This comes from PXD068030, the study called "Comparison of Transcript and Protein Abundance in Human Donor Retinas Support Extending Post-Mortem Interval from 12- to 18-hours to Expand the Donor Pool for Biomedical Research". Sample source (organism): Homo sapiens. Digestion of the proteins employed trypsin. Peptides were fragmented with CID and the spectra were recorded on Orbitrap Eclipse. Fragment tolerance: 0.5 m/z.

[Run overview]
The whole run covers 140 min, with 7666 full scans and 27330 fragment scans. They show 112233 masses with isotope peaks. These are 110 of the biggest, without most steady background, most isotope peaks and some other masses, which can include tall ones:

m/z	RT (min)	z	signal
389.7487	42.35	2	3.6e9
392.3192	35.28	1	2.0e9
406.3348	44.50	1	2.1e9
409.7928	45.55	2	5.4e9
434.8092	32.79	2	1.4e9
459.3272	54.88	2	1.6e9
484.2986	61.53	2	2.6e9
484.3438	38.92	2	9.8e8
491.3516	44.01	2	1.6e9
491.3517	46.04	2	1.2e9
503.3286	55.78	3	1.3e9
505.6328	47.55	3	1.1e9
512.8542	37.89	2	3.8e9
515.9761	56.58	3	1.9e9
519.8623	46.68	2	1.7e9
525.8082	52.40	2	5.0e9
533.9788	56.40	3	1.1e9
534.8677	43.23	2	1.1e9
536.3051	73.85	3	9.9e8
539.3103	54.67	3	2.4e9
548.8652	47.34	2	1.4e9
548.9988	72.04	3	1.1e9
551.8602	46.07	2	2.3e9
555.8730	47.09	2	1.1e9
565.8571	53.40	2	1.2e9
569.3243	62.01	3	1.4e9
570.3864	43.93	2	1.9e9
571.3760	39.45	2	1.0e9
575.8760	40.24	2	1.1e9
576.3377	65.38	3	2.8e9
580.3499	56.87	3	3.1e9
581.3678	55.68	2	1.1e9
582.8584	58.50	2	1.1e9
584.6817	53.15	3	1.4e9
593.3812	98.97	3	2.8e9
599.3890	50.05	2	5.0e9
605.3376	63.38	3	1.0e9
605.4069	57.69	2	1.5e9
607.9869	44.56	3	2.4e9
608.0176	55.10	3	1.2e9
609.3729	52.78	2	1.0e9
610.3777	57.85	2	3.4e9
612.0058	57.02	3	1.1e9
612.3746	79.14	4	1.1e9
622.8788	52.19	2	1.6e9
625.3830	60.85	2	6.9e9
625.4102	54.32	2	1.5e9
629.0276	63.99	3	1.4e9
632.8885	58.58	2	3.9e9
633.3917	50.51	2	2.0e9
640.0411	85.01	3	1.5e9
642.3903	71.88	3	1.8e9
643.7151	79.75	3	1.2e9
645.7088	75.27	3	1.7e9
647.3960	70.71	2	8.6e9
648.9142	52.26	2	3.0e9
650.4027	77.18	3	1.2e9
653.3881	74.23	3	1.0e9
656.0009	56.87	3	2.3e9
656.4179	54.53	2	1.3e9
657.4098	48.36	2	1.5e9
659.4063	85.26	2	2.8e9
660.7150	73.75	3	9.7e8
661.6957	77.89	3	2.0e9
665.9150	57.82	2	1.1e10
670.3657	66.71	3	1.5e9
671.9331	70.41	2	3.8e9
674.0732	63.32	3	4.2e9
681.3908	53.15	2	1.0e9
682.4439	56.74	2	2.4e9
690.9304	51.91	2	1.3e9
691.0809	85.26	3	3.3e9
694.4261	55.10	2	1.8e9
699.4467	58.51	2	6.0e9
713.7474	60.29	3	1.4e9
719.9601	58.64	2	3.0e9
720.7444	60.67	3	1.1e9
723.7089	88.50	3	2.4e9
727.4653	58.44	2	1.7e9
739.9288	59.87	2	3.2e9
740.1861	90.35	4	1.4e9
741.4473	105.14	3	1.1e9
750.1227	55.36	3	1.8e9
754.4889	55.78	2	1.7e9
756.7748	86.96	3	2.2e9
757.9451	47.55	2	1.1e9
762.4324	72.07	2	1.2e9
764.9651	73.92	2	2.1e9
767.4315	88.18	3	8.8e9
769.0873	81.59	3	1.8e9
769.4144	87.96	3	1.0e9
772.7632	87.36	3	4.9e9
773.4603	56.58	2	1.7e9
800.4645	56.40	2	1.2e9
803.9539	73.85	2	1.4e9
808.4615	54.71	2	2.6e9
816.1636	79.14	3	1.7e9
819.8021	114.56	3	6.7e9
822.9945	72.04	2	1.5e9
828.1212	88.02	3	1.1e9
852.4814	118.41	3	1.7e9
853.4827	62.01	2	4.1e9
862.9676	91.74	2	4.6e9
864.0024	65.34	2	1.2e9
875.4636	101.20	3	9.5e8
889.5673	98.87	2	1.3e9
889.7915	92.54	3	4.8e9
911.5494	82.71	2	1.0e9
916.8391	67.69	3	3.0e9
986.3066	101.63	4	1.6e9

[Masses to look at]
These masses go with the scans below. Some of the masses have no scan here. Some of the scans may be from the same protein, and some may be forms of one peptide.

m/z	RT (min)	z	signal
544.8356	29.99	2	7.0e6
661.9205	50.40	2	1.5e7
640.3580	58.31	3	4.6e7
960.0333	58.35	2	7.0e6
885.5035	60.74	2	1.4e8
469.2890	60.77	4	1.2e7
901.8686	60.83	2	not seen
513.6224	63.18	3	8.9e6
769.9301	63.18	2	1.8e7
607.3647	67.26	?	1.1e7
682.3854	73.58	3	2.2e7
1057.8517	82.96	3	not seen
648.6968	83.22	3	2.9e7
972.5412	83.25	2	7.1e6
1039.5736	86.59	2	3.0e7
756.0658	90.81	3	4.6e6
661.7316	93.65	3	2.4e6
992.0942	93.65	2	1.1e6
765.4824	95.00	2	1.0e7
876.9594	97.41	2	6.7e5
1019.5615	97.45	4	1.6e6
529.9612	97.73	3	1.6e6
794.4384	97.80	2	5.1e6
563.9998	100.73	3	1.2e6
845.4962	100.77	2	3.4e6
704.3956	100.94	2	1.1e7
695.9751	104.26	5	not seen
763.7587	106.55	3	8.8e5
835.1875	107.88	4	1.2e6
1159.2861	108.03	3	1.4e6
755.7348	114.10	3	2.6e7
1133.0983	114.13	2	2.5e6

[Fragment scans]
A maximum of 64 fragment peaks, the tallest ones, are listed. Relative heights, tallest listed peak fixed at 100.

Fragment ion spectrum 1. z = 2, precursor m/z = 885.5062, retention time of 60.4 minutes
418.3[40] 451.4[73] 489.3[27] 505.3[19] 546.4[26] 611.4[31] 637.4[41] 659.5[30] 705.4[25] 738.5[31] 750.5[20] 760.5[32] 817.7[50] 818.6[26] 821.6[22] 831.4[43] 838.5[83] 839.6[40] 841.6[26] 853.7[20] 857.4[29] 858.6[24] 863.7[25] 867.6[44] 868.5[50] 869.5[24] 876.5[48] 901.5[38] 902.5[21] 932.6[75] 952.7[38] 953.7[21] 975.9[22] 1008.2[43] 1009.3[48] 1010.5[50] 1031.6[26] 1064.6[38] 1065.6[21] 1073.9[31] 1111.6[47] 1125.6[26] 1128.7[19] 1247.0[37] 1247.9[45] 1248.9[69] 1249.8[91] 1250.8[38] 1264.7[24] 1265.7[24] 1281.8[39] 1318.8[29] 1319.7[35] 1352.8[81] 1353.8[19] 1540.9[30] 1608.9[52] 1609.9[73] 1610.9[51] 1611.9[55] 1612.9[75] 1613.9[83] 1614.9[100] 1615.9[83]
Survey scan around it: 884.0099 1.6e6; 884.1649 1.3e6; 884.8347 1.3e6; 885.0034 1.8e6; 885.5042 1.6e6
Peptide candidates:
1) [TMTpro]-IAGLTGDNLC[Carbamidomethyl]K[TMTpro] (0.99)
Marked peaks:
418.3[40][b1] 451.4[73][y1] 489.3[27][b2] 505.3[19][none] 546.4[26][b3] 611.4[31][y2] 637.4[41][none] 659.5[30][b4] 705.4[25][none] 738.5[31][none] 750.5[20][none] 760.5[32][b5] 817.7[50][none] 818.6[26][none] 821.6[22][none] 831.4[43][none] 838.5[83][y4] 839.6[40][y4 13C] 841.6[26][none] 853.7[20][none] 857.4[29][none] 858.6[24][none] 863.7[25][none] 867.6[44][none] 868.5[50][none] 869.5[24][none] 876.5[48][parent-H2O^2] 901.5[38][none] 902.5[21][none] 932.6[75][b7] 952.7[38][none] 953.7[21][none] 975.9[22][none] 1008.2[43][none] 1009.3[48][none] 1010.5[50][y6] 1031.6[26][none] 1064.6[38][none] 1065.6[21][none] 1073.9[31][none] 1111.6[47][y7] 1125.6[26][none] 1128.7[19][none] 1247.0[37][none] 1247.9[45][none] 1248.9[69][none] 1249.8[91][none] 1250.8[38][none] 1264.7[24][y9-NH3] 1265.7[24][y9-NH3 13C] 1281.8[39][y9] 1318.8[29][none] 1319.7[35][b10] 1352.8[81][y10] 1353.8[19][y10 13C] 1540.9[30][none] 1608.9[52][none] 1609.9[73][none] 1610.9[51][none] 1611.9[55][none] 1612.9[75][none] 1613.9[83][none] 1614.9[100][none] 1615.9[83][none]

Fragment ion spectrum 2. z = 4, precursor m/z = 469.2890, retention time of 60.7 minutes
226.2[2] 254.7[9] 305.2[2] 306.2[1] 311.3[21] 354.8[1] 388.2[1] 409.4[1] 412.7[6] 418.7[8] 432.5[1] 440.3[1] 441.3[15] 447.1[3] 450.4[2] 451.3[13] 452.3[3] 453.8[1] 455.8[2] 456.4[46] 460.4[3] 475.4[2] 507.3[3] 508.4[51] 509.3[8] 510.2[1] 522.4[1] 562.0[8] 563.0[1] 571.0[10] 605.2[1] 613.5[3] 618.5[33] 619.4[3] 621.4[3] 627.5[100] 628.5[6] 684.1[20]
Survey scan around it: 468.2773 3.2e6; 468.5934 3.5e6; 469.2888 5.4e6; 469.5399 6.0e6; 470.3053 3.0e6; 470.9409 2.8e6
Peptide candidates:
1) [TMTpro]-QQHVIETLIGK[TMTpro] (0.98)
Marked peaks:
226.2[2][y1^2] 254.7[9][y2^2] 305.2[2][none] 306.2[1][none] 311.3[21][y3^2] 354.8[1][none] 388.2[1][none] 409.4[1][none] 412.7[6][none] 418.7[8][y5^2] 432.5[1][none] 440.3[1][none] 441.3[15][none] 447.1[3][none] 450.4[2][none] 451.3[13][y1] 452.3[3][y1 13C] 453.8[1][none] 455.8[2][b5^2] 456.4[46][none] 460.4[3][none] 475.4[2][none] 507.3[3][none] 508.4[51][y2] 509.3[8][y2 13C] 510.2[1][none] 522.4[1][none] 562.0[8][b7-H2O^2] 563.0[1][none] 571.0[10][b7^2] 605.2[1][none] 613.5[3][none] 618.5[33][b8-H2O^2] 619.4[3][none] 621.4[3][y3] 627.5[100][b8^2] 628.5[6][none] 684.1[20][b9^2]

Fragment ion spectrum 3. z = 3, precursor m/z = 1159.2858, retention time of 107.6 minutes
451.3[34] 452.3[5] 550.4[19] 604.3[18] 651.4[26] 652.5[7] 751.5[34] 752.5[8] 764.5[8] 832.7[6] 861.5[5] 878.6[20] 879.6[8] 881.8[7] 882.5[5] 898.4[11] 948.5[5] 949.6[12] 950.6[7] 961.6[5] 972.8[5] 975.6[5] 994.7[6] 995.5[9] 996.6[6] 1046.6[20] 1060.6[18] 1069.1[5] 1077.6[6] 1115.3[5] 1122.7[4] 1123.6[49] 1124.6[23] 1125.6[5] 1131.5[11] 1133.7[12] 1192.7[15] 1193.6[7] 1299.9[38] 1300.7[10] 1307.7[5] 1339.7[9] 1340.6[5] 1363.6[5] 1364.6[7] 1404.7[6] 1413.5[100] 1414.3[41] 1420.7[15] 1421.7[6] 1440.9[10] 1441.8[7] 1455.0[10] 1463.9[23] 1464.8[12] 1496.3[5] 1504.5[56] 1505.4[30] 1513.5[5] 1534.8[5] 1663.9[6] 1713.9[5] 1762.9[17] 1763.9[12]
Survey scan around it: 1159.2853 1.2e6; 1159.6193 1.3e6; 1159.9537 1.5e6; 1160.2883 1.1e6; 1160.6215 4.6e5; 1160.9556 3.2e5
Peptide candidates:
1) [TMTpro]-EAVFPFQPGSVAEVC[Carbamidomethyl]ITFDQANLTVK[TMTpro] (0.99)
Marked peaks:
451.3[34][y1] 452.3[5][y1 13C] 550.4[19][y2] 604.3[18][b3] 651.4[26][y3] 652.5[7][y3 13C] 751.5[34][b4] 752.5[8][b4 13C] 764.5[8][y4] 832.7[6][b13^2] 861.5[5][y5-NH3] 878.6[20][y5] 879.6[8][y5 13C] 881.8[7][none] 882.5[5][none] 898.4[11][none] 948.5[5][none] 949.6[12][y6] 950.6[7][y6 13C] 961.6[5][none] 972.8[5][none] 975.6[5][none] 994.7[6][none] 995.5[9][b6] 996.6[6][b6 13C] 1046.6[20][none] 1060.6[18][none] 1069.1[5][b17^2] 1077.6[6][y7] 1115.3[5][none] 1122.7[4][none] 1123.6[49][b7] 1124.6[23][b7 13C] 1125.6[5][none] 1131.5[11][none] 1133.7[12][b18-H2O^2] 1192.7[15][y8] 1193.6[7][y8 13C] 1299.9[38][b21^2] 1300.7[10][none] 1307.7[5][none] 1339.7[9][y9] 1340.6[5][y9 13C] 1363.6[5][none] 1364.6[7][none] 1404.7[6][none] 1413.5[100][b23^2] 1414.3[41][none] 1420.7[15][none] 1421.7[6][none] 1440.9[10][y10] 1441.8[7][y10 13C] 1455.0[10][b24-H2O^2] 1463.9[23][b24^2 or b11] 1464.8[12][none] 1496.3[5][none] 1504.5[56][b25-H2O^2] 1505.4[30][none] 1513.5[5][none] 1534.8[5][b12] 1663.9[6][b13] 1713.9[5][y12] 1762.9[17][b14] 1763.9[12][b14 13C]

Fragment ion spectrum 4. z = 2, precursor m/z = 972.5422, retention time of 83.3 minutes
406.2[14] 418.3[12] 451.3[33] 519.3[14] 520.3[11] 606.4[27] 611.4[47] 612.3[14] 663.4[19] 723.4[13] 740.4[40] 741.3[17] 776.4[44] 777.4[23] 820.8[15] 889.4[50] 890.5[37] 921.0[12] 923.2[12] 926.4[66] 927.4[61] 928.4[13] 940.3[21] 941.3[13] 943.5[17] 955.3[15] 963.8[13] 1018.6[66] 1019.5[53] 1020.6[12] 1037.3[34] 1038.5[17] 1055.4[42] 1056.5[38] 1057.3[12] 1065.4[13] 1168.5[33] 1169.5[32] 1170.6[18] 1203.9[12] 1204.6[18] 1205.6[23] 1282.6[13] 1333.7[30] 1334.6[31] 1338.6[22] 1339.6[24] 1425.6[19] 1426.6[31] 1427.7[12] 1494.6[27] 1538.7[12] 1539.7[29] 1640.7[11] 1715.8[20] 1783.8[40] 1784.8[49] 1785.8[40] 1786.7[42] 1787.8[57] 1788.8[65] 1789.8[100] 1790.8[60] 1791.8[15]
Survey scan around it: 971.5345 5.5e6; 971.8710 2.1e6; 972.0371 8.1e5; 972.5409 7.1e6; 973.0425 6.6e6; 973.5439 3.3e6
Peptide candidates:
1) [TMTpro]-TLSGLLEWEC[Carbamidomethyl]K[TMTpro] (0.99)
Marked peaks:
406.2[14][b1] 418.3[12][none] 451.3[33][y1] 519.3[14][b2] 520.3[11][none] 606.4[27][b3] 611.4[47][y2] 612.3[14][y2 13C] 663.4[19][b4] 723.4[13][y3-NH3] 740.4[40][y3] 741.3[17][y3 13C] 776.4[44][b5] 777.4[23][b5 13C] 820.8[15][none] 889.4[50][b6] 890.5[37][none] 921.0[12][none] 923.2[12][none] 926.4[66][y4] 927.4[61][none] 928.4[13][none] 940.3[21][none] 941.3[13][none] 943.5[17][none] 955.3[15][none] 963.8[13][parent-H2O^2] 1018.6[66][b7] 1019.5[53][b7 13C] 1020.6[12][none] 1037.3[34][none] 1038.5[17][none] 1055.4[42][y5] 1056.5[38][none] 1057.3[12][none] 1065.4[13][none] 1168.5[33][y6] 1169.5[32][none] 1170.6[18][none] 1203.9[12][none] 1204.6[18][b8] 1205.6[23][none] 1282.6[13][none] 1333.7[30][b9] 1334.6[31][b9 13C] 1338.6[22][y8] 1339.6[24][none] 1425.6[19][y9] 1426.6[31][none] 1427.7[12][none] 1494.6[27][none] 1538.7[12][y10] 1539.7[29][none] 1640.7[11][none] 1715.8[20][none] 1783.8[40][none] 1784.8[49][none] 1785.8[40][none] 1786.7[42][none] 1787.8[57][none] 1788.8[65][none] 1789.8[100][none] 1790.8[60][none] 1791.8[15][none]

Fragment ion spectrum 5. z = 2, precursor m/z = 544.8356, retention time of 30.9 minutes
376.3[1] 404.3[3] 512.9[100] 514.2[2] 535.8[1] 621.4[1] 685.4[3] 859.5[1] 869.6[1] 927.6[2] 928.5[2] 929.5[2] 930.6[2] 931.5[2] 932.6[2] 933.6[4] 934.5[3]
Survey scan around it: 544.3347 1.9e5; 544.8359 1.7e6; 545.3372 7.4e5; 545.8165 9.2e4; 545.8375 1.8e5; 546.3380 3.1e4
Peptide candidates: no reliable match

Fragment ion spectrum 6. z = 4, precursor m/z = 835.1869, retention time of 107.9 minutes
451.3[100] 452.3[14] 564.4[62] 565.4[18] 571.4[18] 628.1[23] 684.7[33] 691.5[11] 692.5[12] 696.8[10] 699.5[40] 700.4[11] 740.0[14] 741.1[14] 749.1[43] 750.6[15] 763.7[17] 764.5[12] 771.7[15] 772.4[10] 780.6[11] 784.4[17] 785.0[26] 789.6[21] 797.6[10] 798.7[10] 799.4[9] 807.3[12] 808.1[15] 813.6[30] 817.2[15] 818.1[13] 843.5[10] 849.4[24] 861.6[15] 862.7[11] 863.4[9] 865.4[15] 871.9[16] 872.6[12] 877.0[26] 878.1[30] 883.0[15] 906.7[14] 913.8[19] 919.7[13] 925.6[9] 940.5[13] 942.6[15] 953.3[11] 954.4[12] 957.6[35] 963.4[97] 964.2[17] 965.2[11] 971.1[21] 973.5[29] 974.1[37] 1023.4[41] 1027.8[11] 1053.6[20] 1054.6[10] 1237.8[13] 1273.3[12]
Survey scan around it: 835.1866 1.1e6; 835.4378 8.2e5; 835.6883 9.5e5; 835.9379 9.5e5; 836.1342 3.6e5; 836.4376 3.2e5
Peptide candidates:
1) [TMTpro]-ILMYDITNEESFNAVQDWATQIK[TMTpro] (0.90)
Marked peaks:
451.3[100][y1] 452.3[14][y1 13C] 564.4[62][y2] 565.4[18][y2 13C] 571.4[18][none] 628.1[23][none] 684.7[33][none] 691.5[11][none] 692.5[12][y3] 696.8[10][none] 699.5[40][b9^2] 700.4[11][none] 740.0[14][none] 741.1[14][none] 749.1[43][none] 750.6[15][none] 763.7[17][none] 764.5[12][none] 771.7[15][none] 772.4[10][none] 780.6[11][none] 784.4[17][none] 785.0[26][none] 789.6[21][y11^2] 797.6[10][none] 798.7[10][none] 799.4[9][none] 807.3[12][b11^2 or b4-H2O] 808.1[15][none] 813.6[30][none] 817.2[15][none] 818.1[13][none] 843.5[10][none] 849.4[24][none] 861.6[15][none] 862.7[11][none] 863.4[9][none] 865.4[15][none] 871.9[16][none] 872.6[12][none] 877.0[26][none] 878.1[30][none] 883.0[15][none] 906.7[14][y13^2] 913.8[19][none] 919.7[13][none] 925.6[9][none] 940.5[13][b5] 942.6[15][none] 953.3[11][none] 954.4[12][none] 957.6[35][none] 963.4[97][none] 964.2[17][none] 965.2[11][none] 971.1[21][y14^2] 973.5[29][b14^2] 974.1[37][none] 1023.4[41][b15^2] 1027.8[11][none] 1053.6[20][b6] 1054.6[10][b6 13C] 1237.8[13][b18^2] 1273.3[12][b19^2]

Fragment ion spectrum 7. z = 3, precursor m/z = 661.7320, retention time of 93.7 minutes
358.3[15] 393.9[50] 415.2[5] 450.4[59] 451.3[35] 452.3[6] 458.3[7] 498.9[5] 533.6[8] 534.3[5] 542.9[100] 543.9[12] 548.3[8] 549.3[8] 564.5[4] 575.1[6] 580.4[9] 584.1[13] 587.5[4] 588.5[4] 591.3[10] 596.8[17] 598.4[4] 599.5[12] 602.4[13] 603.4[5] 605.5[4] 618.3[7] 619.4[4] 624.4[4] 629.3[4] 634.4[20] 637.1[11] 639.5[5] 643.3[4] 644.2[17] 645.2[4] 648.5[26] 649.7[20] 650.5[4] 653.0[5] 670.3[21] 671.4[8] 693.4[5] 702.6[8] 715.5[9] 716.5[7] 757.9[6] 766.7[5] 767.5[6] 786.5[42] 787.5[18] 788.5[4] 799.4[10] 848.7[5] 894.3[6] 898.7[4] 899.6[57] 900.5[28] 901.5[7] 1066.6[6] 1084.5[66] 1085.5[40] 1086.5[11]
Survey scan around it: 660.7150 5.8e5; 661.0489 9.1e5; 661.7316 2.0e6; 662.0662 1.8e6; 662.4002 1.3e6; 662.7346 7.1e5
Peptide candidates:
1) [TMTpro]-IALLALPSTEPDGLLR (0.99)
Marked peaks:
358.3[15][b4^2] 393.9[50][b5^2] 415.2[5][none] 450.4[59][b6^2 or y8^2] 451.3[35][none] 452.3[6][none] 458.3[7][y4] 498.9[5][none] 533.6[8][none] 534.3[5][none] 542.9[100][y10^2] 543.9[12][none] 548.3[8][none] 549.3[8][none] 564.5[4][none] 575.1[6][none] 580.4[9][none] 584.1[13][b9-H2O^2] 587.5[4][none] 588.5[4][none] 591.3[10][none] 596.8[17][none] 598.4[4][none] 599.5[12][y11^2] 602.4[13][b3] 603.4[5][b3 13C] 605.5[4][none] 618.3[7][none] 619.4[4][none] 624.4[4][none] 629.3[4][none] 634.4[20][none] 637.1[11][none] 639.5[5][none] 643.3[4][none] 644.2[17][none] 645.2[4][none] 648.5[26][b10-H2O^2] 649.7[20][none] 650.5[4][none] 653.0[5][none] 670.3[21][y6] 671.4[8][y6 13C] 693.4[5][none] 702.6[8][none] 715.5[9][b4] 716.5[7][none] 757.9[6][none] 766.7[5][none] 767.5[6][none] 786.5[42][b5] 787.5[18][b5 13C] 788.5[4][none] 799.4[10][y7] 848.7[5][b14^2] 894.3[6][none] 898.7[4][none] 899.6[57][b6] 900.5[28][b6 13C] 901.5[7][none] 1066.6[6][none] 1084.5[66][y10] 1085.5[40][y10 13C] 1086.5[11][none]

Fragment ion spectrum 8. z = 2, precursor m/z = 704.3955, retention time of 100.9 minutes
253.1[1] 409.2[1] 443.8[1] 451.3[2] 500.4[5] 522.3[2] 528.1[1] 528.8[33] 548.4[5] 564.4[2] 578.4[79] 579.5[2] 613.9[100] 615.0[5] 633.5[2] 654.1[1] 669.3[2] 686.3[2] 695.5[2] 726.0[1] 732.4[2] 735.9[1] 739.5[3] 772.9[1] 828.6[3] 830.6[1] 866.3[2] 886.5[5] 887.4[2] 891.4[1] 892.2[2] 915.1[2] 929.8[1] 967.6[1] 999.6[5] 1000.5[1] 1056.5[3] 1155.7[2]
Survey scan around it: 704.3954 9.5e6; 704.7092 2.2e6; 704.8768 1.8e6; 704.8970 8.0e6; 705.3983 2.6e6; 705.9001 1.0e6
Peptide candidates:
1) [TMTpro]-YSALFLGVAY (0.90)
Marked peaks:
253.1[1][y2] 409.2[1][y4] 443.8[1][none] 451.3[2][none] 500.4[5][none] 522.3[2][y5] 528.1[1][none] 528.8[33][none] 548.4[5][none] 564.4[2][none] 578.4[79][none] 579.5[2][none] 613.9[100][none] 615.0[5][none] 633.5[2][none] 654.1[1][none] 669.3[2][y6] 686.3[2][none] 695.5[2][none] 726.0[1][none] 732.4[2][none] 735.9[1][none] 739.5[3][b4] 772.9[1][none] 828.6[3][none] 830.6[1][none] 866.3[2][none] 886.5[5][b5] 887.4[2][b5 13C] 891.4[1][none] 892.2[2][none] 915.1[2][none] 929.8[1][none] 967.6[1][none] 999.6[5][b6] 1000.5[1][b6 13C] 1056.5[3][b7] 1155.7[2][b8]

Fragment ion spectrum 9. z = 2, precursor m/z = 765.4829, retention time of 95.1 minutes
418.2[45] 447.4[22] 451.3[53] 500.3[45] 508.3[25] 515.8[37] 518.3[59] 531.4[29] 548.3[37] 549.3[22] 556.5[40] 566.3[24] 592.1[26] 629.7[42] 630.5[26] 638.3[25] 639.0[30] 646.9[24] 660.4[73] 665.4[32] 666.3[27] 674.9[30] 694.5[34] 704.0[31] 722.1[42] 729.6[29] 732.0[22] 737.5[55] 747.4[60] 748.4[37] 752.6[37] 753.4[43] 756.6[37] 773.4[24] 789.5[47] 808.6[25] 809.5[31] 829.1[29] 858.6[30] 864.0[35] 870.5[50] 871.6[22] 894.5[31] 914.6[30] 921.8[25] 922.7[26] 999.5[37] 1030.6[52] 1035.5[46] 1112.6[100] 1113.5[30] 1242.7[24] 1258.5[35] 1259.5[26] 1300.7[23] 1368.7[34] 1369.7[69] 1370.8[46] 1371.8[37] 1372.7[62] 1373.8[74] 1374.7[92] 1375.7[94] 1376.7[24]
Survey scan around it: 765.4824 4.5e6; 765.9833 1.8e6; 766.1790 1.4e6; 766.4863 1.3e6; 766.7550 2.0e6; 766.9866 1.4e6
Peptide candidates:
1) [TMTpro]-LLELQELVLR (0.99)
Marked peaks:
418.2[45][b1] 447.4[22][none] 451.3[53][none] 500.3[45][y4] 508.3[25][none] 515.8[37][none] 518.3[59][none] 531.4[29][b2] 548.3[37][none] 549.3[22][none] 556.5[40][none] 566.3[24][none] 592.1[26][none] 629.7[42][none] 630.5[26][none] 638.3[25][none] 639.0[30][none] 646.9[24][none] 660.4[73][b3] 665.4[32][none] 666.3[27][none] 674.9[30][none] 694.5[34][none] 704.0[31][none] 722.1[42][none] 729.6[29][none] 732.0[22][none] 737.5[55][none] 747.4[60][none] 748.4[37][none] 752.6[37][none] 753.4[43][none] 756.6[37][parent-H2O^2] 773.4[24][b4] 789.5[47][none] 808.6[25][none] 809.5[31][none] 829.1[29][none] 858.6[30][none] 864.0[35][none] 870.5[50][y7] 871.6[22][y7 13C] 894.5[31][none] 914.6[30][none] 921.8[25][none] 922.7[26][none] 999.5[37][y8] 1030.6[52][b6] 1035.5[46][none] 1112.6[100][y9] 1113.5[30][y9 13C] 1242.7[24][b8] 1258.5[35][none] 1259.5[26][none] 1300.7[23][none] 1368.7[34][none] 1369.7[69][none] 1370.8[46][none] 1371.8[37][none] 1372.7[62][none] 1373.8[74][none] 1374.7[92][none] 1375.7[94][none] 1376.7[24][none]

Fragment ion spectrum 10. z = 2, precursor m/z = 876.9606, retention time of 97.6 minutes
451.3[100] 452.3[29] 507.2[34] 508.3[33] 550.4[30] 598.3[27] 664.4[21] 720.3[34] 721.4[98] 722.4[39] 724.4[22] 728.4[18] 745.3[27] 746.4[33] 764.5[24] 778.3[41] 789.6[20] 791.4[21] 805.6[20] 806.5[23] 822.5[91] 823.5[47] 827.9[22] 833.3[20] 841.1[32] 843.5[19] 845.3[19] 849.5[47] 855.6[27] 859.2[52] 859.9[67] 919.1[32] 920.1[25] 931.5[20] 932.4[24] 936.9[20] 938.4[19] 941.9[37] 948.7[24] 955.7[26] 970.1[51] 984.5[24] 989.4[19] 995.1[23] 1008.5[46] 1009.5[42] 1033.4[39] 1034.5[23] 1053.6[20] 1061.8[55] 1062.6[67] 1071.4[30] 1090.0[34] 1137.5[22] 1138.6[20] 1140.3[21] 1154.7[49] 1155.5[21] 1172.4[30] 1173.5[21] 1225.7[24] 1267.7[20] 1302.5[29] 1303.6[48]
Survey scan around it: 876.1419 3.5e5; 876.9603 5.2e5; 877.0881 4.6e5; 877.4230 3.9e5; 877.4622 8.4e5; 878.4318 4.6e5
Peptide candidates: no confident match

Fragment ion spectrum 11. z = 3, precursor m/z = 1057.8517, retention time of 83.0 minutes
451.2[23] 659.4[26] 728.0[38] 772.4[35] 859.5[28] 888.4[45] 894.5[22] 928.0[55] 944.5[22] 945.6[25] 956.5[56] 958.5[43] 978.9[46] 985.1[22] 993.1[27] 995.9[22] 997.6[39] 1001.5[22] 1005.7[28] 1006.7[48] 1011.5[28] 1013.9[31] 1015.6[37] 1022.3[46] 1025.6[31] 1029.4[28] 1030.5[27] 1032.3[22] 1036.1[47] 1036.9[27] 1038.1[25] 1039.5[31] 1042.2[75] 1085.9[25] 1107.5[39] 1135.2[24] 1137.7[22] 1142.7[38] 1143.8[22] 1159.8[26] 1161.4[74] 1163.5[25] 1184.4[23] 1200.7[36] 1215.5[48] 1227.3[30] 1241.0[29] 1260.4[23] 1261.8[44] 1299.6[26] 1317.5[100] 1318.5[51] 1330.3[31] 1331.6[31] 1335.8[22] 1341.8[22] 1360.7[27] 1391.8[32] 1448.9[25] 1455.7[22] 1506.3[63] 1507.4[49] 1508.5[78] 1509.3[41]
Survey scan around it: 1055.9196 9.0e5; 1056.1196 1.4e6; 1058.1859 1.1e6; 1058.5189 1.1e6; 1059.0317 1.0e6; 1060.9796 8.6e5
Peptide candidates:
1) [TMTpro]-PAWLWGAEMGANEHGVC[Carbamidomethyl]IANEAINTR (0.99)
Marked peaks:
451.2[23][none] 659.4[26][b3 or y12^2] 728.0[38][y13^2] 772.4[35][b4] 859.5[28][b13^2] 888.4[45][y8] 894.5[22][none] 928.0[55][b14^2] 944.5[22][none] 945.6[25][none] 956.5[56][b15^2] 958.5[43][b5] 978.9[46][y18^2] 985.1[22][none] 993.1[27][none] 995.9[22][none] 997.6[39][none] 1001.5[22][y9] 1005.7[28][none] 1006.7[48][none] 1011.5[28][none] 1013.9[31][none] 1015.6[37][b6] 1022.3[46][none] 1025.6[31][none] 1029.4[28][none] 1030.5[27][none] 1032.3[22][none] 1036.1[47][none] 1036.9[27][none] 1038.1[25][none] 1039.5[31][none] 1042.2[75][none] 1085.9[25][b17^2] 1107.5[39][y21^2] 1135.2[24][none] 1137.7[22][none] 1142.7[38][b18^2] 1143.8[22][none] 1159.8[26][none] 1161.4[74][y10] 1163.5[25][none] 1184.4[23][none] 1200.7[36][y22^2] 1215.5[48][b8] 1227.3[30][none] 1241.0[29][none] 1260.4[23][y11] 1261.8[44][none] 1299.6[26][b21^2 or y12-H2O] 1317.5[100][y12] 1318.5[51][y12 13C] 1330.3[31][none] 1331.6[31][none] 1335.8[22][none] 1341.8[22][none] 1360.7[27][none] 1391.8[32][b23^2] 1448.9[25][b24^2] 1455.7[22][none] 1506.3[63][none] 1507.4[49][none] 1508.5[78][none] 1509.3[41][none]

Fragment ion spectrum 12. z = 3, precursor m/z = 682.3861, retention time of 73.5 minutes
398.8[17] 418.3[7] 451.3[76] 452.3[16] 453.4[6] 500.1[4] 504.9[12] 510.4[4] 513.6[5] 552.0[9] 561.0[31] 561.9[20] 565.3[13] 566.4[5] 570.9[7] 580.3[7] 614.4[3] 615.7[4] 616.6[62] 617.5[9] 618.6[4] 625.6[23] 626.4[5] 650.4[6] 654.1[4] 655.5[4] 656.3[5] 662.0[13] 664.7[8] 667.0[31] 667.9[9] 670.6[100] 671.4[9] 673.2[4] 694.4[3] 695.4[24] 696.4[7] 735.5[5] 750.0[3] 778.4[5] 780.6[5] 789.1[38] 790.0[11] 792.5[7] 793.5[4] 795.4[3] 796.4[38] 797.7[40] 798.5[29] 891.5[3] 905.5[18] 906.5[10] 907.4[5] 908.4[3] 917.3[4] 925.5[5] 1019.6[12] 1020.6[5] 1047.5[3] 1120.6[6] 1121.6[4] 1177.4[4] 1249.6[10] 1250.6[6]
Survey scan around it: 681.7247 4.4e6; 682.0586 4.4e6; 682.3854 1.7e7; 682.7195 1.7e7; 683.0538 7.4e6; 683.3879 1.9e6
Peptide candidates:
1) [TMTpro]-LFIGGLNTETN[Deamidated]EK[TMTpro] (0.98)
Marked peaks:
398.8[17][y4^2] 418.3[7][b1] 451.3[76][y1] 452.3[16][y1 13C] 453.4[6][none] 500.1[4][none] 504.9[12][y6-H2O^2] 510.4[4][b7^2] 513.6[5][none] 552.0[9][b8-H2O^2] 561.0[31][b8^2] 561.9[20][none] 565.3[13][b2] 566.4[5][b2 13C] 570.9[7][y7^2] 580.3[7][y2] 614.4[3][none] 615.7[4][none] 616.6[62][b9-H2O^2] 617.5[9][none] 618.6[4][none] 625.6[23][b9^2] 626.4[5][none] 650.4[6][a3] 654.1[4][none] 655.5[4][none] 656.3[5][none] 662.0[13][none] 664.7[8][none] 667.0[31][b10-H2O^2] 667.9[9][none] 670.6[100][none] 671.4[9][none] 673.2[4][none] 694.4[3][none] 695.4[24][y3] 696.4[7][y3 13C] 735.5[5][b4] 750.0[3][none] 778.4[5][y4-H2O] 780.6[5][none] 789.1[38][b12-H2O^2] 790.0[11][none] 792.5[7][b5] 793.5[4][b5 13C] 795.4[3][none] 796.4[38][y4] 797.7[40][b12^2] 798.5[29][none] 891.5[3][none] 905.5[18][b6] 906.5[10][b6 13C] 907.4[5][none] 908.4[3][none] 917.3[4][none] 925.5[5][y5] 1019.6[12][b7] 1020.6[5][b7 13C] 1047.5[3][none] 1120.6[6][b8] 1121.6[4][b8 13C] 1177.4[4][none] 1249.6[10][b9] 1250.6[6][b9 13C]

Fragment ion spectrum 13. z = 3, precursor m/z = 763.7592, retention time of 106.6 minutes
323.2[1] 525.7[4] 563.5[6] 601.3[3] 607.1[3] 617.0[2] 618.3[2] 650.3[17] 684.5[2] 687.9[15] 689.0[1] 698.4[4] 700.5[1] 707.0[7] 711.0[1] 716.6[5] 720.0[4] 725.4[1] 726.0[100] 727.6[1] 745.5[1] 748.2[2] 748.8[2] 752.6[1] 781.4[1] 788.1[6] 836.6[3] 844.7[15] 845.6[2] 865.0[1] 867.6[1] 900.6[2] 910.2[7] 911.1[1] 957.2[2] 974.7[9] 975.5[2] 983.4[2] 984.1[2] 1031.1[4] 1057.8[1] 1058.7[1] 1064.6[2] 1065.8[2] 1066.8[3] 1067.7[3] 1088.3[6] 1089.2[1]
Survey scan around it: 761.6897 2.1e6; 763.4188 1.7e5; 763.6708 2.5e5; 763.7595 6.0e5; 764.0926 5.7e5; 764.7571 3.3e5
Peptide candidates:
1) [TMTpro]-IALTSSELLYIYGALDSR (0.75)
Marked peaks:
323.2[1][none] 525.7[4][none] 563.5[6][none] 601.3[3][y6-NH3] 607.1[3][none] 617.0[2][none] 618.3[2][none] 650.3[17][none] 684.5[2][none] 687.9[15][none] 689.0[1][none] 698.4[4][none] 700.5[1][none] 707.0[7][y12^2] 711.0[1][none] 716.6[5][none] 720.0[4][none] 725.4[1][none] 726.0[100][none] 727.6[1][none] 745.5[1][none] 748.2[2][none] 748.8[2][none] 752.6[1][none] 781.4[1][none] 788.1[6][none] 836.6[3][b12^2] 844.7[15][y15^2] 845.6[2][none] 865.0[1][none] 867.6[1][none] 900.6[2][b14^2] 910.2[7][none] 911.1[1][none] 957.2[2][none] 974.7[9][none] 975.5[2][none] 983.4[2][none] 984.1[2][none] 1031.1[4][none] 1057.8[1][none] 1058.7[1][none] 1064.6[2][none] 1065.8[2][none] 1066.8[3][none] 1067.7[3][none] 1088.3[6][none] 1089.2[1][none]

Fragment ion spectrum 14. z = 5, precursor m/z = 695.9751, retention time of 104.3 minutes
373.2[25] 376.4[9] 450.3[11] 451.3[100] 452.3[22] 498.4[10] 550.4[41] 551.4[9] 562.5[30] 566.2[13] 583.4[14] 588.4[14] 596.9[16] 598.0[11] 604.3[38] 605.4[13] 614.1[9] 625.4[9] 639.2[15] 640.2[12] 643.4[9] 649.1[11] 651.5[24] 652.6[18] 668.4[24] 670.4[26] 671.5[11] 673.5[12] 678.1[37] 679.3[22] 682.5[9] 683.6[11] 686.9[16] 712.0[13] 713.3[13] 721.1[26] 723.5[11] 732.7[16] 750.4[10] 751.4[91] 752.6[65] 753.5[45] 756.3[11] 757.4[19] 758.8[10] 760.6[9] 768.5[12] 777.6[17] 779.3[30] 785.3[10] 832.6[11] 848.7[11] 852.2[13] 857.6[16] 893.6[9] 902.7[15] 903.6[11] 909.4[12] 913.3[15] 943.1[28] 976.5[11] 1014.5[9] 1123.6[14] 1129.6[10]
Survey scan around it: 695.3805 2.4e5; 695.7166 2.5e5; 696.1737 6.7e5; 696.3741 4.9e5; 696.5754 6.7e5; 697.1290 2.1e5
The same neutral mass as scan 3, at another charge, but 3 min earlier. Recurring here: scan 3's b3, b4, b7, b13^2, y1, y2 and y3.
Peptide candidates:
1) [TMTpro]-EAVFPFQPGSVAEVC[Carbamidomethyl]ITFDQANLTVK[TMTpro] (0.90)
Marked peaks:
373.2[25][none] 376.4[9][none] 450.3[11][none] 451.3[100][y1] 452.3[22][y1 13C] 498.4[10][none] 550.4[41][y2] 551.4[9][y2 13C] 562.5[30][none] 566.2[13][none] 583.4[14][none] 588.4[14][none] 596.9[16][y8^2] 598.0[11][none] 604.3[38][b3] 605.4[13][b3 13C] 614.1[9][none] 625.4[9][none] 639.2[15][none] 640.2[12][none] 643.4[9][none] 649.1[11][none] 651.5[24][y3] 652.6[18][none] 668.4[24][none] 670.4[26][y9^2] 671.5[11][none] 673.5[12][none] 678.1[37][none] 679.3[22][none] 682.5[9][none] 683.6[11][none] 686.9[16][none] 712.0[13][none] 713.3[13][none] 721.1[26][y10^2] 723.5[11][none] 732.7[16][none] 750.4[10][none] 751.4[91][b4] 752.6[65][none] 753.5[45][none] 756.3[11][none] 757.4[19][none] 758.8[10][none] 760.6[9][none] 768.5[12][none] 777.6[17][none] 779.3[30][none] 785.3[10][none] 832.6[11][b13^2] 848.7[11][none] 852.2[13][none] 857.6[16][y12^2] 893.6[9][none] 902.7[15][none] 903.6[11][none] 909.4[12][none] 913.3[15][none] 943.1[28][none] 976.5[11][none] 1014.5[9][none] 1123.6[14][b7] 1129.6[10][none]

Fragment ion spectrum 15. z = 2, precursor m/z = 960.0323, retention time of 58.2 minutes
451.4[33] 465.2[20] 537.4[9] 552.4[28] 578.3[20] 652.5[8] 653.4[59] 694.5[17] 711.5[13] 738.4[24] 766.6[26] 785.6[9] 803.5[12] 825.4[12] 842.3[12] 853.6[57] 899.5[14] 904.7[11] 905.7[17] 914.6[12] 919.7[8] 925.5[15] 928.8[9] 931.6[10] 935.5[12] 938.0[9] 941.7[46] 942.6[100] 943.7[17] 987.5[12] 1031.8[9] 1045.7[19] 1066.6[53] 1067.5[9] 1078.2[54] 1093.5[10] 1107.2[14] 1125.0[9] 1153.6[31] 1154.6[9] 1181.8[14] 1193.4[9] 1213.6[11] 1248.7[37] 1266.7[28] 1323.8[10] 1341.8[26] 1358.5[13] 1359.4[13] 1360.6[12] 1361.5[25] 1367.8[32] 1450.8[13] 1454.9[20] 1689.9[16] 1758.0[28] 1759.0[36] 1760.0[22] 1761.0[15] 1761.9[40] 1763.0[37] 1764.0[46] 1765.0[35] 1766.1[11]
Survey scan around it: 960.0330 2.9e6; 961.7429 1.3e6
Peptide candidates:
1) [TMTpro]-C[Carbamidomethyl]IC[Carbamidomethyl]SQLSLTTK[TMTpro] (0.99)
Marked peaks:
451.4[33][y1] 465.2[20][b1] 537.4[9][none] 552.4[28][y2] 578.3[20][b2] 652.5[8][none] 653.4[59][y3] 694.5[17][none] 711.5[13][none] 738.4[24][b3] 766.6[26][y4] 785.6[9][none] 803.5[12][none] 825.4[12][b4] 842.3[12][none] 853.6[57][y5] 899.5[14][none] 904.7[11][none] 905.7[17][none] 914.6[12][none] 919.7[8][none] 925.5[15][a5] 928.8[9][none] 931.6[10][none] 935.5[12][b5-H2O] 938.0[9][none] 941.7[46][none] 942.6[100][none] 943.7[17][none] 987.5[12][none] 1031.8[9][none] 1045.7[19][none] 1066.6[53][b6] 1067.5[9][b6 13C] 1078.2[54][none] 1093.5[10][none] 1107.2[14][none] 1125.0[9][none] 1153.6[31][b7] 1154.6[9][b7 13C] 1181.8[14][y8] 1193.4[9][none] 1213.6[11][none] 1248.7[37][b8-H2O] 1266.7[28][b8] 1323.8[10][y9-H2O] 1341.8[26][y9] 1358.5[13][none] 1359.4[13][none] 1360.6[12][none] 1361.5[25][none] 1367.8[32][b9] 1450.8[13][b10-H2O] 1454.9[20][y10] 1689.9[16][none] 1758.0[28][none] 1759.0[36][none] 1760.0[22][none] 1761.0[15][none] 1761.9[40][none] 1763.0[37][none] 1764.0[46][none] 1765.0[35][none] 1766.1[11][none]

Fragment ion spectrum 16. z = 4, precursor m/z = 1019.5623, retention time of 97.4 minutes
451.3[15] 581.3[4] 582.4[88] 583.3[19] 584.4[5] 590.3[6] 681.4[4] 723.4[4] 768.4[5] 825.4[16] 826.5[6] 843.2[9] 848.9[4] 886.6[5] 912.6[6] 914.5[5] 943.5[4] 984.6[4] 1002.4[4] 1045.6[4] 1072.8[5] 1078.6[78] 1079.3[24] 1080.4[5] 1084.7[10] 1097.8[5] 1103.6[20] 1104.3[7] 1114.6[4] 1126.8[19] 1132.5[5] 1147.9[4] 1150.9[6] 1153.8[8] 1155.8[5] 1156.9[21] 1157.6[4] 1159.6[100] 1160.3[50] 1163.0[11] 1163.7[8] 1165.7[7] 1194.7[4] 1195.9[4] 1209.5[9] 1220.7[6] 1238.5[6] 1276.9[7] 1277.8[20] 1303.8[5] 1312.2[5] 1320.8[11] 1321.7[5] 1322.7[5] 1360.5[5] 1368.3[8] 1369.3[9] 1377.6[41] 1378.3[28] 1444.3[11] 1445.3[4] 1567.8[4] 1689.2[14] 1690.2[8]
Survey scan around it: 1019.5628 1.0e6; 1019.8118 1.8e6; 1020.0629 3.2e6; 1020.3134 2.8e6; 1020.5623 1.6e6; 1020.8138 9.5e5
Peptide candidates:
1) NSFGLAPAAPLQVHAPLSPNQTVEISLPLSTVGSVMK[TMTpro] (0.90)
Marked peaks:
451.3[15][y1] 581.3[4][none] 582.4[88][y2] 583.3[19][y2 13C] 584.4[5][none] 590.3[6][b6] 681.4[4][y3] 723.4[4][none] 768.4[5][y4] 825.4[16][y5] 826.5[6][y5 13C] 843.2[9][b17^2] 848.9[4][none] 886.6[5][b18^2] 912.6[6][none] 914.5[5][none] 943.5[4][none] 984.6[4][none] 1002.4[4][none] 1045.6[4][none] 1072.8[5][none] 1078.6[78][none] 1079.3[24][none] 1080.4[5][none] 1084.7[10][none] 1097.8[5][none] 1103.6[20][none] 1104.3[7][y18^2] 1114.6[4][none] 1126.8[19][none] 1132.5[5][none] 1147.9[4][none] 1150.9[6][none] 1153.8[8][none] 1155.8[5][none] 1156.9[21][none] 1157.6[4][none] 1159.6[100][none] 1160.3[50][none] 1163.0[11][y31^3] 1163.7[8][none] 1165.7[7][none] 1194.7[4][none] 1195.9[4][none] 1209.5[9][none] 1220.7[6][b24^2] 1238.5[6][none] 1276.9[7][none] 1277.8[20][none] 1303.8[5][none] 1312.2[5][none] 1320.8[11][b26^2] 1321.7[5][none] 1322.7[5][none] 1360.5[5][none] 1368.3[8][b27-H2O^2] 1369.3[9][none] 1377.6[41][b27^2] 1378.3[28][none] 1444.3[11][none] 1445.3[4][none] 1567.8[4][none] 1689.2[14][b34-H2O^2 or b34-NH3^2] 1690.2[8][none]

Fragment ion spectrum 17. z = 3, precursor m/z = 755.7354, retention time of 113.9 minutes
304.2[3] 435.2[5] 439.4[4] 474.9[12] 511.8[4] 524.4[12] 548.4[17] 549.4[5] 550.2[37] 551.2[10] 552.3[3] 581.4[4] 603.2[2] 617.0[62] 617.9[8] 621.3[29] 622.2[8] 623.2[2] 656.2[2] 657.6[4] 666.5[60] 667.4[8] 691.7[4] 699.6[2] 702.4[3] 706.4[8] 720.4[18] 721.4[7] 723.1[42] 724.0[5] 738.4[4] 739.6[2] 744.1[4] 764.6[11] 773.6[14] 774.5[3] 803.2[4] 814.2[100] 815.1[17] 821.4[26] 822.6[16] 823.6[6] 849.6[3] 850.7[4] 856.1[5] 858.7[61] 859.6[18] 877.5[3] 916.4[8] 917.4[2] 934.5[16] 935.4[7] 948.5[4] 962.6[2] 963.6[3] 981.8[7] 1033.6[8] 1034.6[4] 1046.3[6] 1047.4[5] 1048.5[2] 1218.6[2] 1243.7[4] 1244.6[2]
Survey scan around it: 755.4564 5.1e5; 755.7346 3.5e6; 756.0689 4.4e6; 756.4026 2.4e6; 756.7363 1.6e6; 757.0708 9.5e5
Peptide candidates:
1) [TMTpro]-QMAEIAVNAVLTVADMER (0.99)
Marked peaks:
304.2[3][y2] 435.2[5][y3] 439.4[4][none] 474.9[12][b6^2] 511.8[4][none] 524.4[12][b7^2] 548.4[17][none] 549.4[5][none] 550.2[37][y4] 551.2[10][y4 13C] 552.3[3][none] 581.4[4][none] 603.2[2][none] 617.0[62][b9^2] 617.9[8][none] 621.3[29][y5] 622.2[8][y5 13C] 623.2[2][none] 656.2[2][none] 657.6[4][none] 666.5[60][b10^2] 667.4[8][none] 691.7[4][none] 699.6[2][none] 702.4[3][y6-H2O] 706.4[8][none] 720.4[18][y6] 721.4[7][y6 13C] 723.1[42][b11^2] 724.0[5][none] 738.4[4][none] 739.6[2][none] 744.1[4][none] 764.6[11][b12-H2O^2 or b4] 773.6[14][b12^2] 774.5[3][none] 803.2[4][none] 814.2[100][b13-H2O^2] 815.1[17][none] 821.4[26][y7] 822.6[16][none] 823.6[6][none] 849.6[3][none] 850.7[4][none] 856.1[5][none] 858.7[61][b14^2] 859.6[18][none] 877.5[3][b5] 916.4[8][none] 917.4[2][none] 934.5[16][y8] 935.4[7][y8 13C] 948.5[4][b6] 962.6[2][none] 963.6[3][none] 981.8[7][none] 1033.6[8][y9] 1034.6[4][y9 13C] 1046.3[6][none] 1047.4[5][none] 1048.5[2][none] 1218.6[2][y11] 1243.7[4][none] 1244.6[2][none]

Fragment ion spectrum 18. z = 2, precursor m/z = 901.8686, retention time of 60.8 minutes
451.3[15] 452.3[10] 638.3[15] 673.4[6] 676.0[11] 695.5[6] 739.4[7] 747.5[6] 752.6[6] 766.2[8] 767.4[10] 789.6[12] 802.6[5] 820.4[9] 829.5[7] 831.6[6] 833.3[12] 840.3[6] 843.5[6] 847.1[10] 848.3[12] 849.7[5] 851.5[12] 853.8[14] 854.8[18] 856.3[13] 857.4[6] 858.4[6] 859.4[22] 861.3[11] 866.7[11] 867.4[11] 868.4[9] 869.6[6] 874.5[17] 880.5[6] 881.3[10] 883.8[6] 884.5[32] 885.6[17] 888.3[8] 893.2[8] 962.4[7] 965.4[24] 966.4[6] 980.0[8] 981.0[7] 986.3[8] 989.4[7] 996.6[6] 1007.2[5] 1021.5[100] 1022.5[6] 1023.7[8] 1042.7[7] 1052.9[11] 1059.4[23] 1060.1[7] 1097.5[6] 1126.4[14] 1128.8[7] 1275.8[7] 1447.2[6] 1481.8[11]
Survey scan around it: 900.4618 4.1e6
Peptide candidates: no confident match

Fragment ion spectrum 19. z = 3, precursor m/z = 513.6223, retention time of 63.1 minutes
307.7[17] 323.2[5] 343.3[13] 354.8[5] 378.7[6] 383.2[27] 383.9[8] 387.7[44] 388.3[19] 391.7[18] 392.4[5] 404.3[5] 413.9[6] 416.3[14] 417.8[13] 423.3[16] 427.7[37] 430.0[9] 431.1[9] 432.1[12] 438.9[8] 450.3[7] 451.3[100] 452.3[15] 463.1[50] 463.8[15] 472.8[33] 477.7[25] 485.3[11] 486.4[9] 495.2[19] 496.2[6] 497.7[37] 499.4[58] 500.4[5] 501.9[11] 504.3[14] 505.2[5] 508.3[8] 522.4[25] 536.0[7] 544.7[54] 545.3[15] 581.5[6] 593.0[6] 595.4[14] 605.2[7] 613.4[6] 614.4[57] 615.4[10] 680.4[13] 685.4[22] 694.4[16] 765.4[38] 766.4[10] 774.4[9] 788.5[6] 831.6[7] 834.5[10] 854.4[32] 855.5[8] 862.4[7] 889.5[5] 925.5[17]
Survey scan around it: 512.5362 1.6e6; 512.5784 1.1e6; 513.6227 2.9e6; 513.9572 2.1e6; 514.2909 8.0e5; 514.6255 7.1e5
Peptide candidates:
1) [TMTpro]-FEIAC[Carbamidomethyl]YK[TMTpro] (0.99)
Marked peaks:
307.7[17][y2^2] 323.2[5][none] 343.3[13][none] 354.8[5][none] 378.7[6][none] 383.2[27][b4^2] 383.9[8][none] 387.7[44][y3^2] 388.3[19][none] 391.7[18][none] 392.4[5][none] 404.3[5][none] 413.9[6][none] 416.3[14][none] 417.8[13][none] 423.3[16][y4^2] 427.7[37][none] 430.0[9][none] 431.1[9][none] 432.1[12][none] 438.9[8][none] 450.3[7][none] 451.3[100][y1] 452.3[15][none] 463.1[50][b5^2] 463.8[15][none] 472.8[33][none] 477.7[25][none] 485.3[11][none] 486.4[9][none] 495.2[19][none] 496.2[6][none] 497.7[37][none] 499.4[58][none] 500.4[5][none] 501.9[11][none] 504.3[14][none] 505.2[5][none] 508.3[8][none] 522.4[25][none] 536.0[7][none] 544.7[54][b6^2 or y6^2] 545.3[15][none] 581.5[6][b2] 593.0[6][none] 595.4[14][none] 605.2[7][none] 613.4[6][none] 614.4[57][y2] 615.4[10][y2 13C] 680.4[13][none] 685.4[22][none] 694.4[16][b3] 765.4[38][b4] 766.4[10][b4 13C] 774.4[9][y3] 788.5[6][none] 831.6[7][none] 834.5[10][none] 854.4[32][none] 855.5[8][none] 862.4[7][none] 889.5[5][none] 925.5[17][b5]

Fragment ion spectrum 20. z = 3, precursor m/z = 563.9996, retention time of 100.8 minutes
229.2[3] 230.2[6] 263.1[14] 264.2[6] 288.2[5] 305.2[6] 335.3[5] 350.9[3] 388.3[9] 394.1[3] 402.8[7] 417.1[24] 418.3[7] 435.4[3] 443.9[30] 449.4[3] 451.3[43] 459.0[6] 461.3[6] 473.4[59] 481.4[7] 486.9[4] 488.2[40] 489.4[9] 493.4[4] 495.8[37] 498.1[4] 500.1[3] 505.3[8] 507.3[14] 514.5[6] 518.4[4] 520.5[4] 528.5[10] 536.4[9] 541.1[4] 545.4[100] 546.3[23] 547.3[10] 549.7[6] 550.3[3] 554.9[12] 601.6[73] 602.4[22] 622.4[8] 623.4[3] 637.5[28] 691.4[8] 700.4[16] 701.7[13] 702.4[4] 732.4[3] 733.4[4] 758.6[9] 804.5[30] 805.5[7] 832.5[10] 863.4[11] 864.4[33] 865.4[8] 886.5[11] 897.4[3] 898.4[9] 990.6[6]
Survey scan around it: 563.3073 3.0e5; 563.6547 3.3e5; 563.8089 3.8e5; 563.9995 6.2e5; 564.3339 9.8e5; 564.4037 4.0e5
Peptide candidates:
1) [TMTpro]-LTN[Deamidated]GIWVLAELR (0.90)
Marked peaks:
229.2[3][none] 230.2[6][none] 263.1[14][none] 264.2[6][none] 288.2[5][y2] 305.2[6][none] 335.3[5][none] 350.9[3][y6^2] 388.3[9][none] 394.1[3][none] 402.8[7][none] 417.1[24][y3] 418.3[7][none] 435.4[3][none] 443.9[30][y7^2] 449.4[3][none] 451.3[43][none] 459.0[6][none] 461.3[6][none] 473.4[59][none] 481.4[7][none] 486.9[4][none] 488.2[40][y4] 489.4[9][y4 13C] 493.4[4][none] 495.8[37][b6^2] 498.1[4][none] 500.1[3][none] 505.3[8][none] 507.3[14][none] 514.5[6][none] 518.4[4][none] 520.5[4][none] 528.5[10][none] 536.4[9][b7-H2O^2] 541.1[4][none] 545.4[100][b7^2] 546.3[23][none] 547.3[10][none] 549.7[6][none] 550.3[3][none] 554.9[12][none] 601.6[73][b8^2 or y5] 602.4[22][none] 622.4[8][none] 623.4[3][none] 637.5[28][b9^2] 691.4[8][b4] 700.4[16][y6] 701.7[13][b10^2] 702.4[4][none] 732.4[3][none] 733.4[4][none] 758.6[9][b11^2] 804.5[30][b5] 805.5[7][b5 13C] 832.5[10][none] 863.4[11][none] 864.4[33][none] 865.4[8][none] 886.5[11][y7] 897.4[3][none] 898.4[9][none] 990.6[6][b6]

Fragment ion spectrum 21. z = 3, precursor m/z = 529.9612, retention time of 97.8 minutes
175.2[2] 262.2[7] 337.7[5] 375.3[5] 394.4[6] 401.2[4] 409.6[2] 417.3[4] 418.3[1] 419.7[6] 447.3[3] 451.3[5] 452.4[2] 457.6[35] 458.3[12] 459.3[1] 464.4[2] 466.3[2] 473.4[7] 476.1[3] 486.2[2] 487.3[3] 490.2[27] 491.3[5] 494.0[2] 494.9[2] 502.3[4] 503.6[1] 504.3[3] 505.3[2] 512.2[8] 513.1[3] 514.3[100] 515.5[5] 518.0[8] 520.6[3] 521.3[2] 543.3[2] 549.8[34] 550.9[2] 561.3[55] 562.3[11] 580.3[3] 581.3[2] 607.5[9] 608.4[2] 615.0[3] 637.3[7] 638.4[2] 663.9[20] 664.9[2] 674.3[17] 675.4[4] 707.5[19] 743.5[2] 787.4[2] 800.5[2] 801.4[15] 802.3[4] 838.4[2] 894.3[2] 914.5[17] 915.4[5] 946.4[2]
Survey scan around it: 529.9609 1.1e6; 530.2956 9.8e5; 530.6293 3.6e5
Peptide candidates:
1) [TMTpro]-YFGELLADLSR (0.99)
Marked peaks:
175.2[2][none] 262.2[7][y2] 337.7[5][y6^2] 375.3[5][y3] 394.4[6][y7^2] 401.2[4][none] 409.6[2][none] 417.3[4][none] 418.3[1][none] 419.7[6][none] 447.3[3][none] 451.3[5][none] 452.4[2][none] 457.6[35][b5^2] 458.3[12][none] 459.3[1][none] 464.4[2][none] 466.3[2][none] 473.4[7][none] 476.1[3][none] 486.2[2][none] 487.3[3][y9^2] 490.2[27][y4] 491.3[5][y4 13C] 494.0[2][none] 494.9[2][none] 502.3[4][none] 503.6[1][none] 504.3[3][none] 505.3[2][none] 512.2[8][none] 513.1[3][none] 514.3[100][b6^2] 515.5[5][none] 518.0[8][none] 520.6[3][none] 521.3[2][none] 543.3[2][none] 549.8[34][b7^2] 550.9[2][none] 561.3[55][y5] 562.3[11][y5 13C] 580.3[3][none] 581.3[2][none] 607.5[9][b8^2] 608.4[2][none] 615.0[3][none] 637.3[7][none] 638.4[2][none] 663.9[20][b9^2] 664.9[2][none] 674.3[17][y6] 675.4[4][y6 13C] 707.5[19][b10^2] 743.5[2][none] 787.4[2][y7] 800.5[2][none] 801.4[15][b4] 802.3[4][b4 13C] 838.4[2][none] 894.3[2][none] 914.5[17][b5] 915.4[5][b5 13C] 946.4[2][none]

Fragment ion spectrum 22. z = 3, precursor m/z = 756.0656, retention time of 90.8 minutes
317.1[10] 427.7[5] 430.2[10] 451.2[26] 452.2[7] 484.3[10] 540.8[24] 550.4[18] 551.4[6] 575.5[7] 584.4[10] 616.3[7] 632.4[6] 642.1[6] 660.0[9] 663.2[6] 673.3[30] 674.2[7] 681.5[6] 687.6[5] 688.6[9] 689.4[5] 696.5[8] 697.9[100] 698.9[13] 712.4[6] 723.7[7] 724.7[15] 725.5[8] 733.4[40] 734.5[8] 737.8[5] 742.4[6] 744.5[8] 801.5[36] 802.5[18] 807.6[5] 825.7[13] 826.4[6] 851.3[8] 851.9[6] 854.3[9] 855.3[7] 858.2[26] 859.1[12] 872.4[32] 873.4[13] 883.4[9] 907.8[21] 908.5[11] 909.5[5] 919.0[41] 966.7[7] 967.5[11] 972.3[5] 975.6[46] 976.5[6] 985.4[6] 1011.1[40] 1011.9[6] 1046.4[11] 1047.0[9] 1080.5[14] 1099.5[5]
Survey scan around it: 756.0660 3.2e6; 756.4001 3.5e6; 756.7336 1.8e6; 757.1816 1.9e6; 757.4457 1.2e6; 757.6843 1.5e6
Peptide candidates:
1) [TMTpro]-EMSMALLSNLAQGDALAAR (0.99)
Marked peaks:
317.1[10][y3] 427.7[5][none] 430.2[10][y4] 451.2[26][none] 452.2[7][none] 484.3[10][none] 540.8[24][none] 550.4[18][y11^2] 551.4[6][none] 575.5[7][none] 584.4[10][none] 616.3[7][y6] 632.4[6][b9-H2O^2] 642.1[6][none] 660.0[9][none] 663.2[6][none] 673.3[30][y7] 674.2[7][y7 13C] 681.5[6][none] 687.6[5][none] 688.6[9][none] 689.4[5][none] 696.5[8][none] 697.9[100][b10^2] 698.9[13][none] 712.4[6][none] 723.7[7][none] 724.7[15][none] 725.5[8][none] 733.4[40][b11^2] 734.5[8][none] 737.8[5][none] 742.4[6][y15^2] 744.5[8][none] 801.5[36][y8] 802.5[18][y8 13C] 807.6[5][none] 825.7[13][b13^2] 826.4[6][none] 851.3[8][y17^2] 851.9[6][none] 854.3[9][b5] 855.3[7][none] 858.2[26][none] 859.1[12][none] 872.4[32][y9] 873.4[13][y9 13C] 883.4[9][b14^2] 907.8[21][none] 908.5[11][none] 909.5[5][none] 919.0[41][b15^2] 966.7[7][none] 967.5[11][b6] 972.3[5][none] 975.6[46][b16^2] 976.5[6][none] 985.4[6][y10] 1011.1[40][b17^2] 1011.9[6][none] 1046.4[11][b18^2] 1047.0[9][none] 1080.5[14][b7] 1099.5[5][y11]

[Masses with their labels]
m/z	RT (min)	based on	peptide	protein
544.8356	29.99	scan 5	unlabelled	-
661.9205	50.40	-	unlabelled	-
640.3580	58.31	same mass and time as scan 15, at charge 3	[TMTpro]-C[Carbamidomethyl]IC[Carbamidomethyl]SQLSLTTK[TMTpro]	SCRN1
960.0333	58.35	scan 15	[TMTpro]-C[Carbamidomethyl]IC[Carbamidomethyl]SQLSLTTK[TMTpro]	SCRN1
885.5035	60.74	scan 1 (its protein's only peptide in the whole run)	[TMTpro]-IAGLTGDNLC[Carbamidomethyl]K[TMTpro]	RP1 (rests on one peptide)
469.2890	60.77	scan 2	[TMTpro]-QQHVIETLIGK[TMTpro]	CCT5
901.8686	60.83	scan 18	unlabelled	-
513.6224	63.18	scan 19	[TMTpro]-FEIAC[Carbamidomethyl]YK[TMTpro]	SBDS
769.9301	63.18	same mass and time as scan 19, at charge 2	[TMTpro]-FEIAC[Carbamidomethyl]YK[TMTpro]	SBDS
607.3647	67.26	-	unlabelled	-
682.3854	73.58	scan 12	[TMTpro]-LFIGGLNTETN[Deamidated]EK[TMTpro]	RBMX (or a close relative)
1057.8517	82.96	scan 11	[TMTpro]-PAWLWGAEMGANEHGVC[Carbamidomethyl]IANEAINTR	SCRN1
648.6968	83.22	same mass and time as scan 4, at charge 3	[TMTpro]-TLSGLLEWEC[Carbamidomethyl]K[TMTpro]	HNRNPLL
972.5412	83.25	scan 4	[TMTpro]-TLSGLLEWEC[Carbamidomethyl]K[TMTpro]	HNRNPLL
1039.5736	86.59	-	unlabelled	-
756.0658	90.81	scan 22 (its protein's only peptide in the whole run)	[TMTpro]-EMSMALLSNLAQGDALAAR	ARID1B (rests on one peptide)
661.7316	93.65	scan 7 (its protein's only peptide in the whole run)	[TMTpro]-IALLALPSTEPDGLLR	PPP1R21 (rests on one peptide)
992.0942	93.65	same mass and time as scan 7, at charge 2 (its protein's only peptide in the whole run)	[TMTpro]-IALLALPSTEPDGLLR	PPP1R21 (rests on one peptide)
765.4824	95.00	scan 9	[TMTpro]-LLELQELVLR	MTPAP (or a close relative)
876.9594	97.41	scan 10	unlabelled	-
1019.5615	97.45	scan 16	NSFGLAPAAPLQVHAPLSPNQTVEISLPLSTVGSVMK[TMTpro]	AP1B1
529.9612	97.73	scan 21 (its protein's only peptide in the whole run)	[TMTpro]-YFGELLADLSR	POF1B (rests on one peptide)
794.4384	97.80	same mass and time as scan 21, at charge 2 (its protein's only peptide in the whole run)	[TMTpro]-YFGELLADLSR	POF1B (rests on one peptide)
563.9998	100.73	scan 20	[TMTpro]-LTN[Deamidated]GIWVLAELR	AP1B1
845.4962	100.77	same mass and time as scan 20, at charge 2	[TMTpro]-LTN[Deamidated]GIWVLAELR	AP1B1
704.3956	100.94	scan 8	[TMTpro]-YSALFLGVAY	ATP5ME
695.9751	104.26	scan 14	[TMTpro]-EAVFPFQPGSVAEVC[Carbamidomethyl]ITFDQANLTVK[TMTpro]	LGALS1
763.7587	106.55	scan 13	[TMTpro]-IALTSSELLYIYGALDSR (uncertain)	MTPAP (or a close relative), if the peptide is right
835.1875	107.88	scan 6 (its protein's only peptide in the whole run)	[TMTpro]-ILMYDITNEESFNAVQDWATQIK[TMTpro]	RAB3B (rests on one peptide)
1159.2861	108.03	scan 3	[TMTpro]-EAVFPFQPGSVAEVC[Carbamidomethyl]ITFDQANLTVK[TMTpro]	LGALS1
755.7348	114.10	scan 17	[TMTpro]-QMAEIAVNAVLTVADMER	CCT5
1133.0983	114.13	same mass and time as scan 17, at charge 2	[TMTpro]-QMAEIAVNAVLTVADMER	CCT5

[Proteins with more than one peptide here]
- Scans 2 and 17: 2 peptides of T-complex protein 1 subunit epsilon (CCT5, P48643). These scans cover residues 184-201 and 503-513 of its 541 residues.
- Scans 11 and 15: 2 peptides of Secernin-1 (SCRN1, Q12765). These scans cover residues 73-98 and 186-196 of its 414 residues.
- Scans 16 and 20: 2 peptides of AP-1 complex subunit beta-1 (AP1B1, Q10567). These scans cover residues 769-805 and 902-913 of its 949 residues.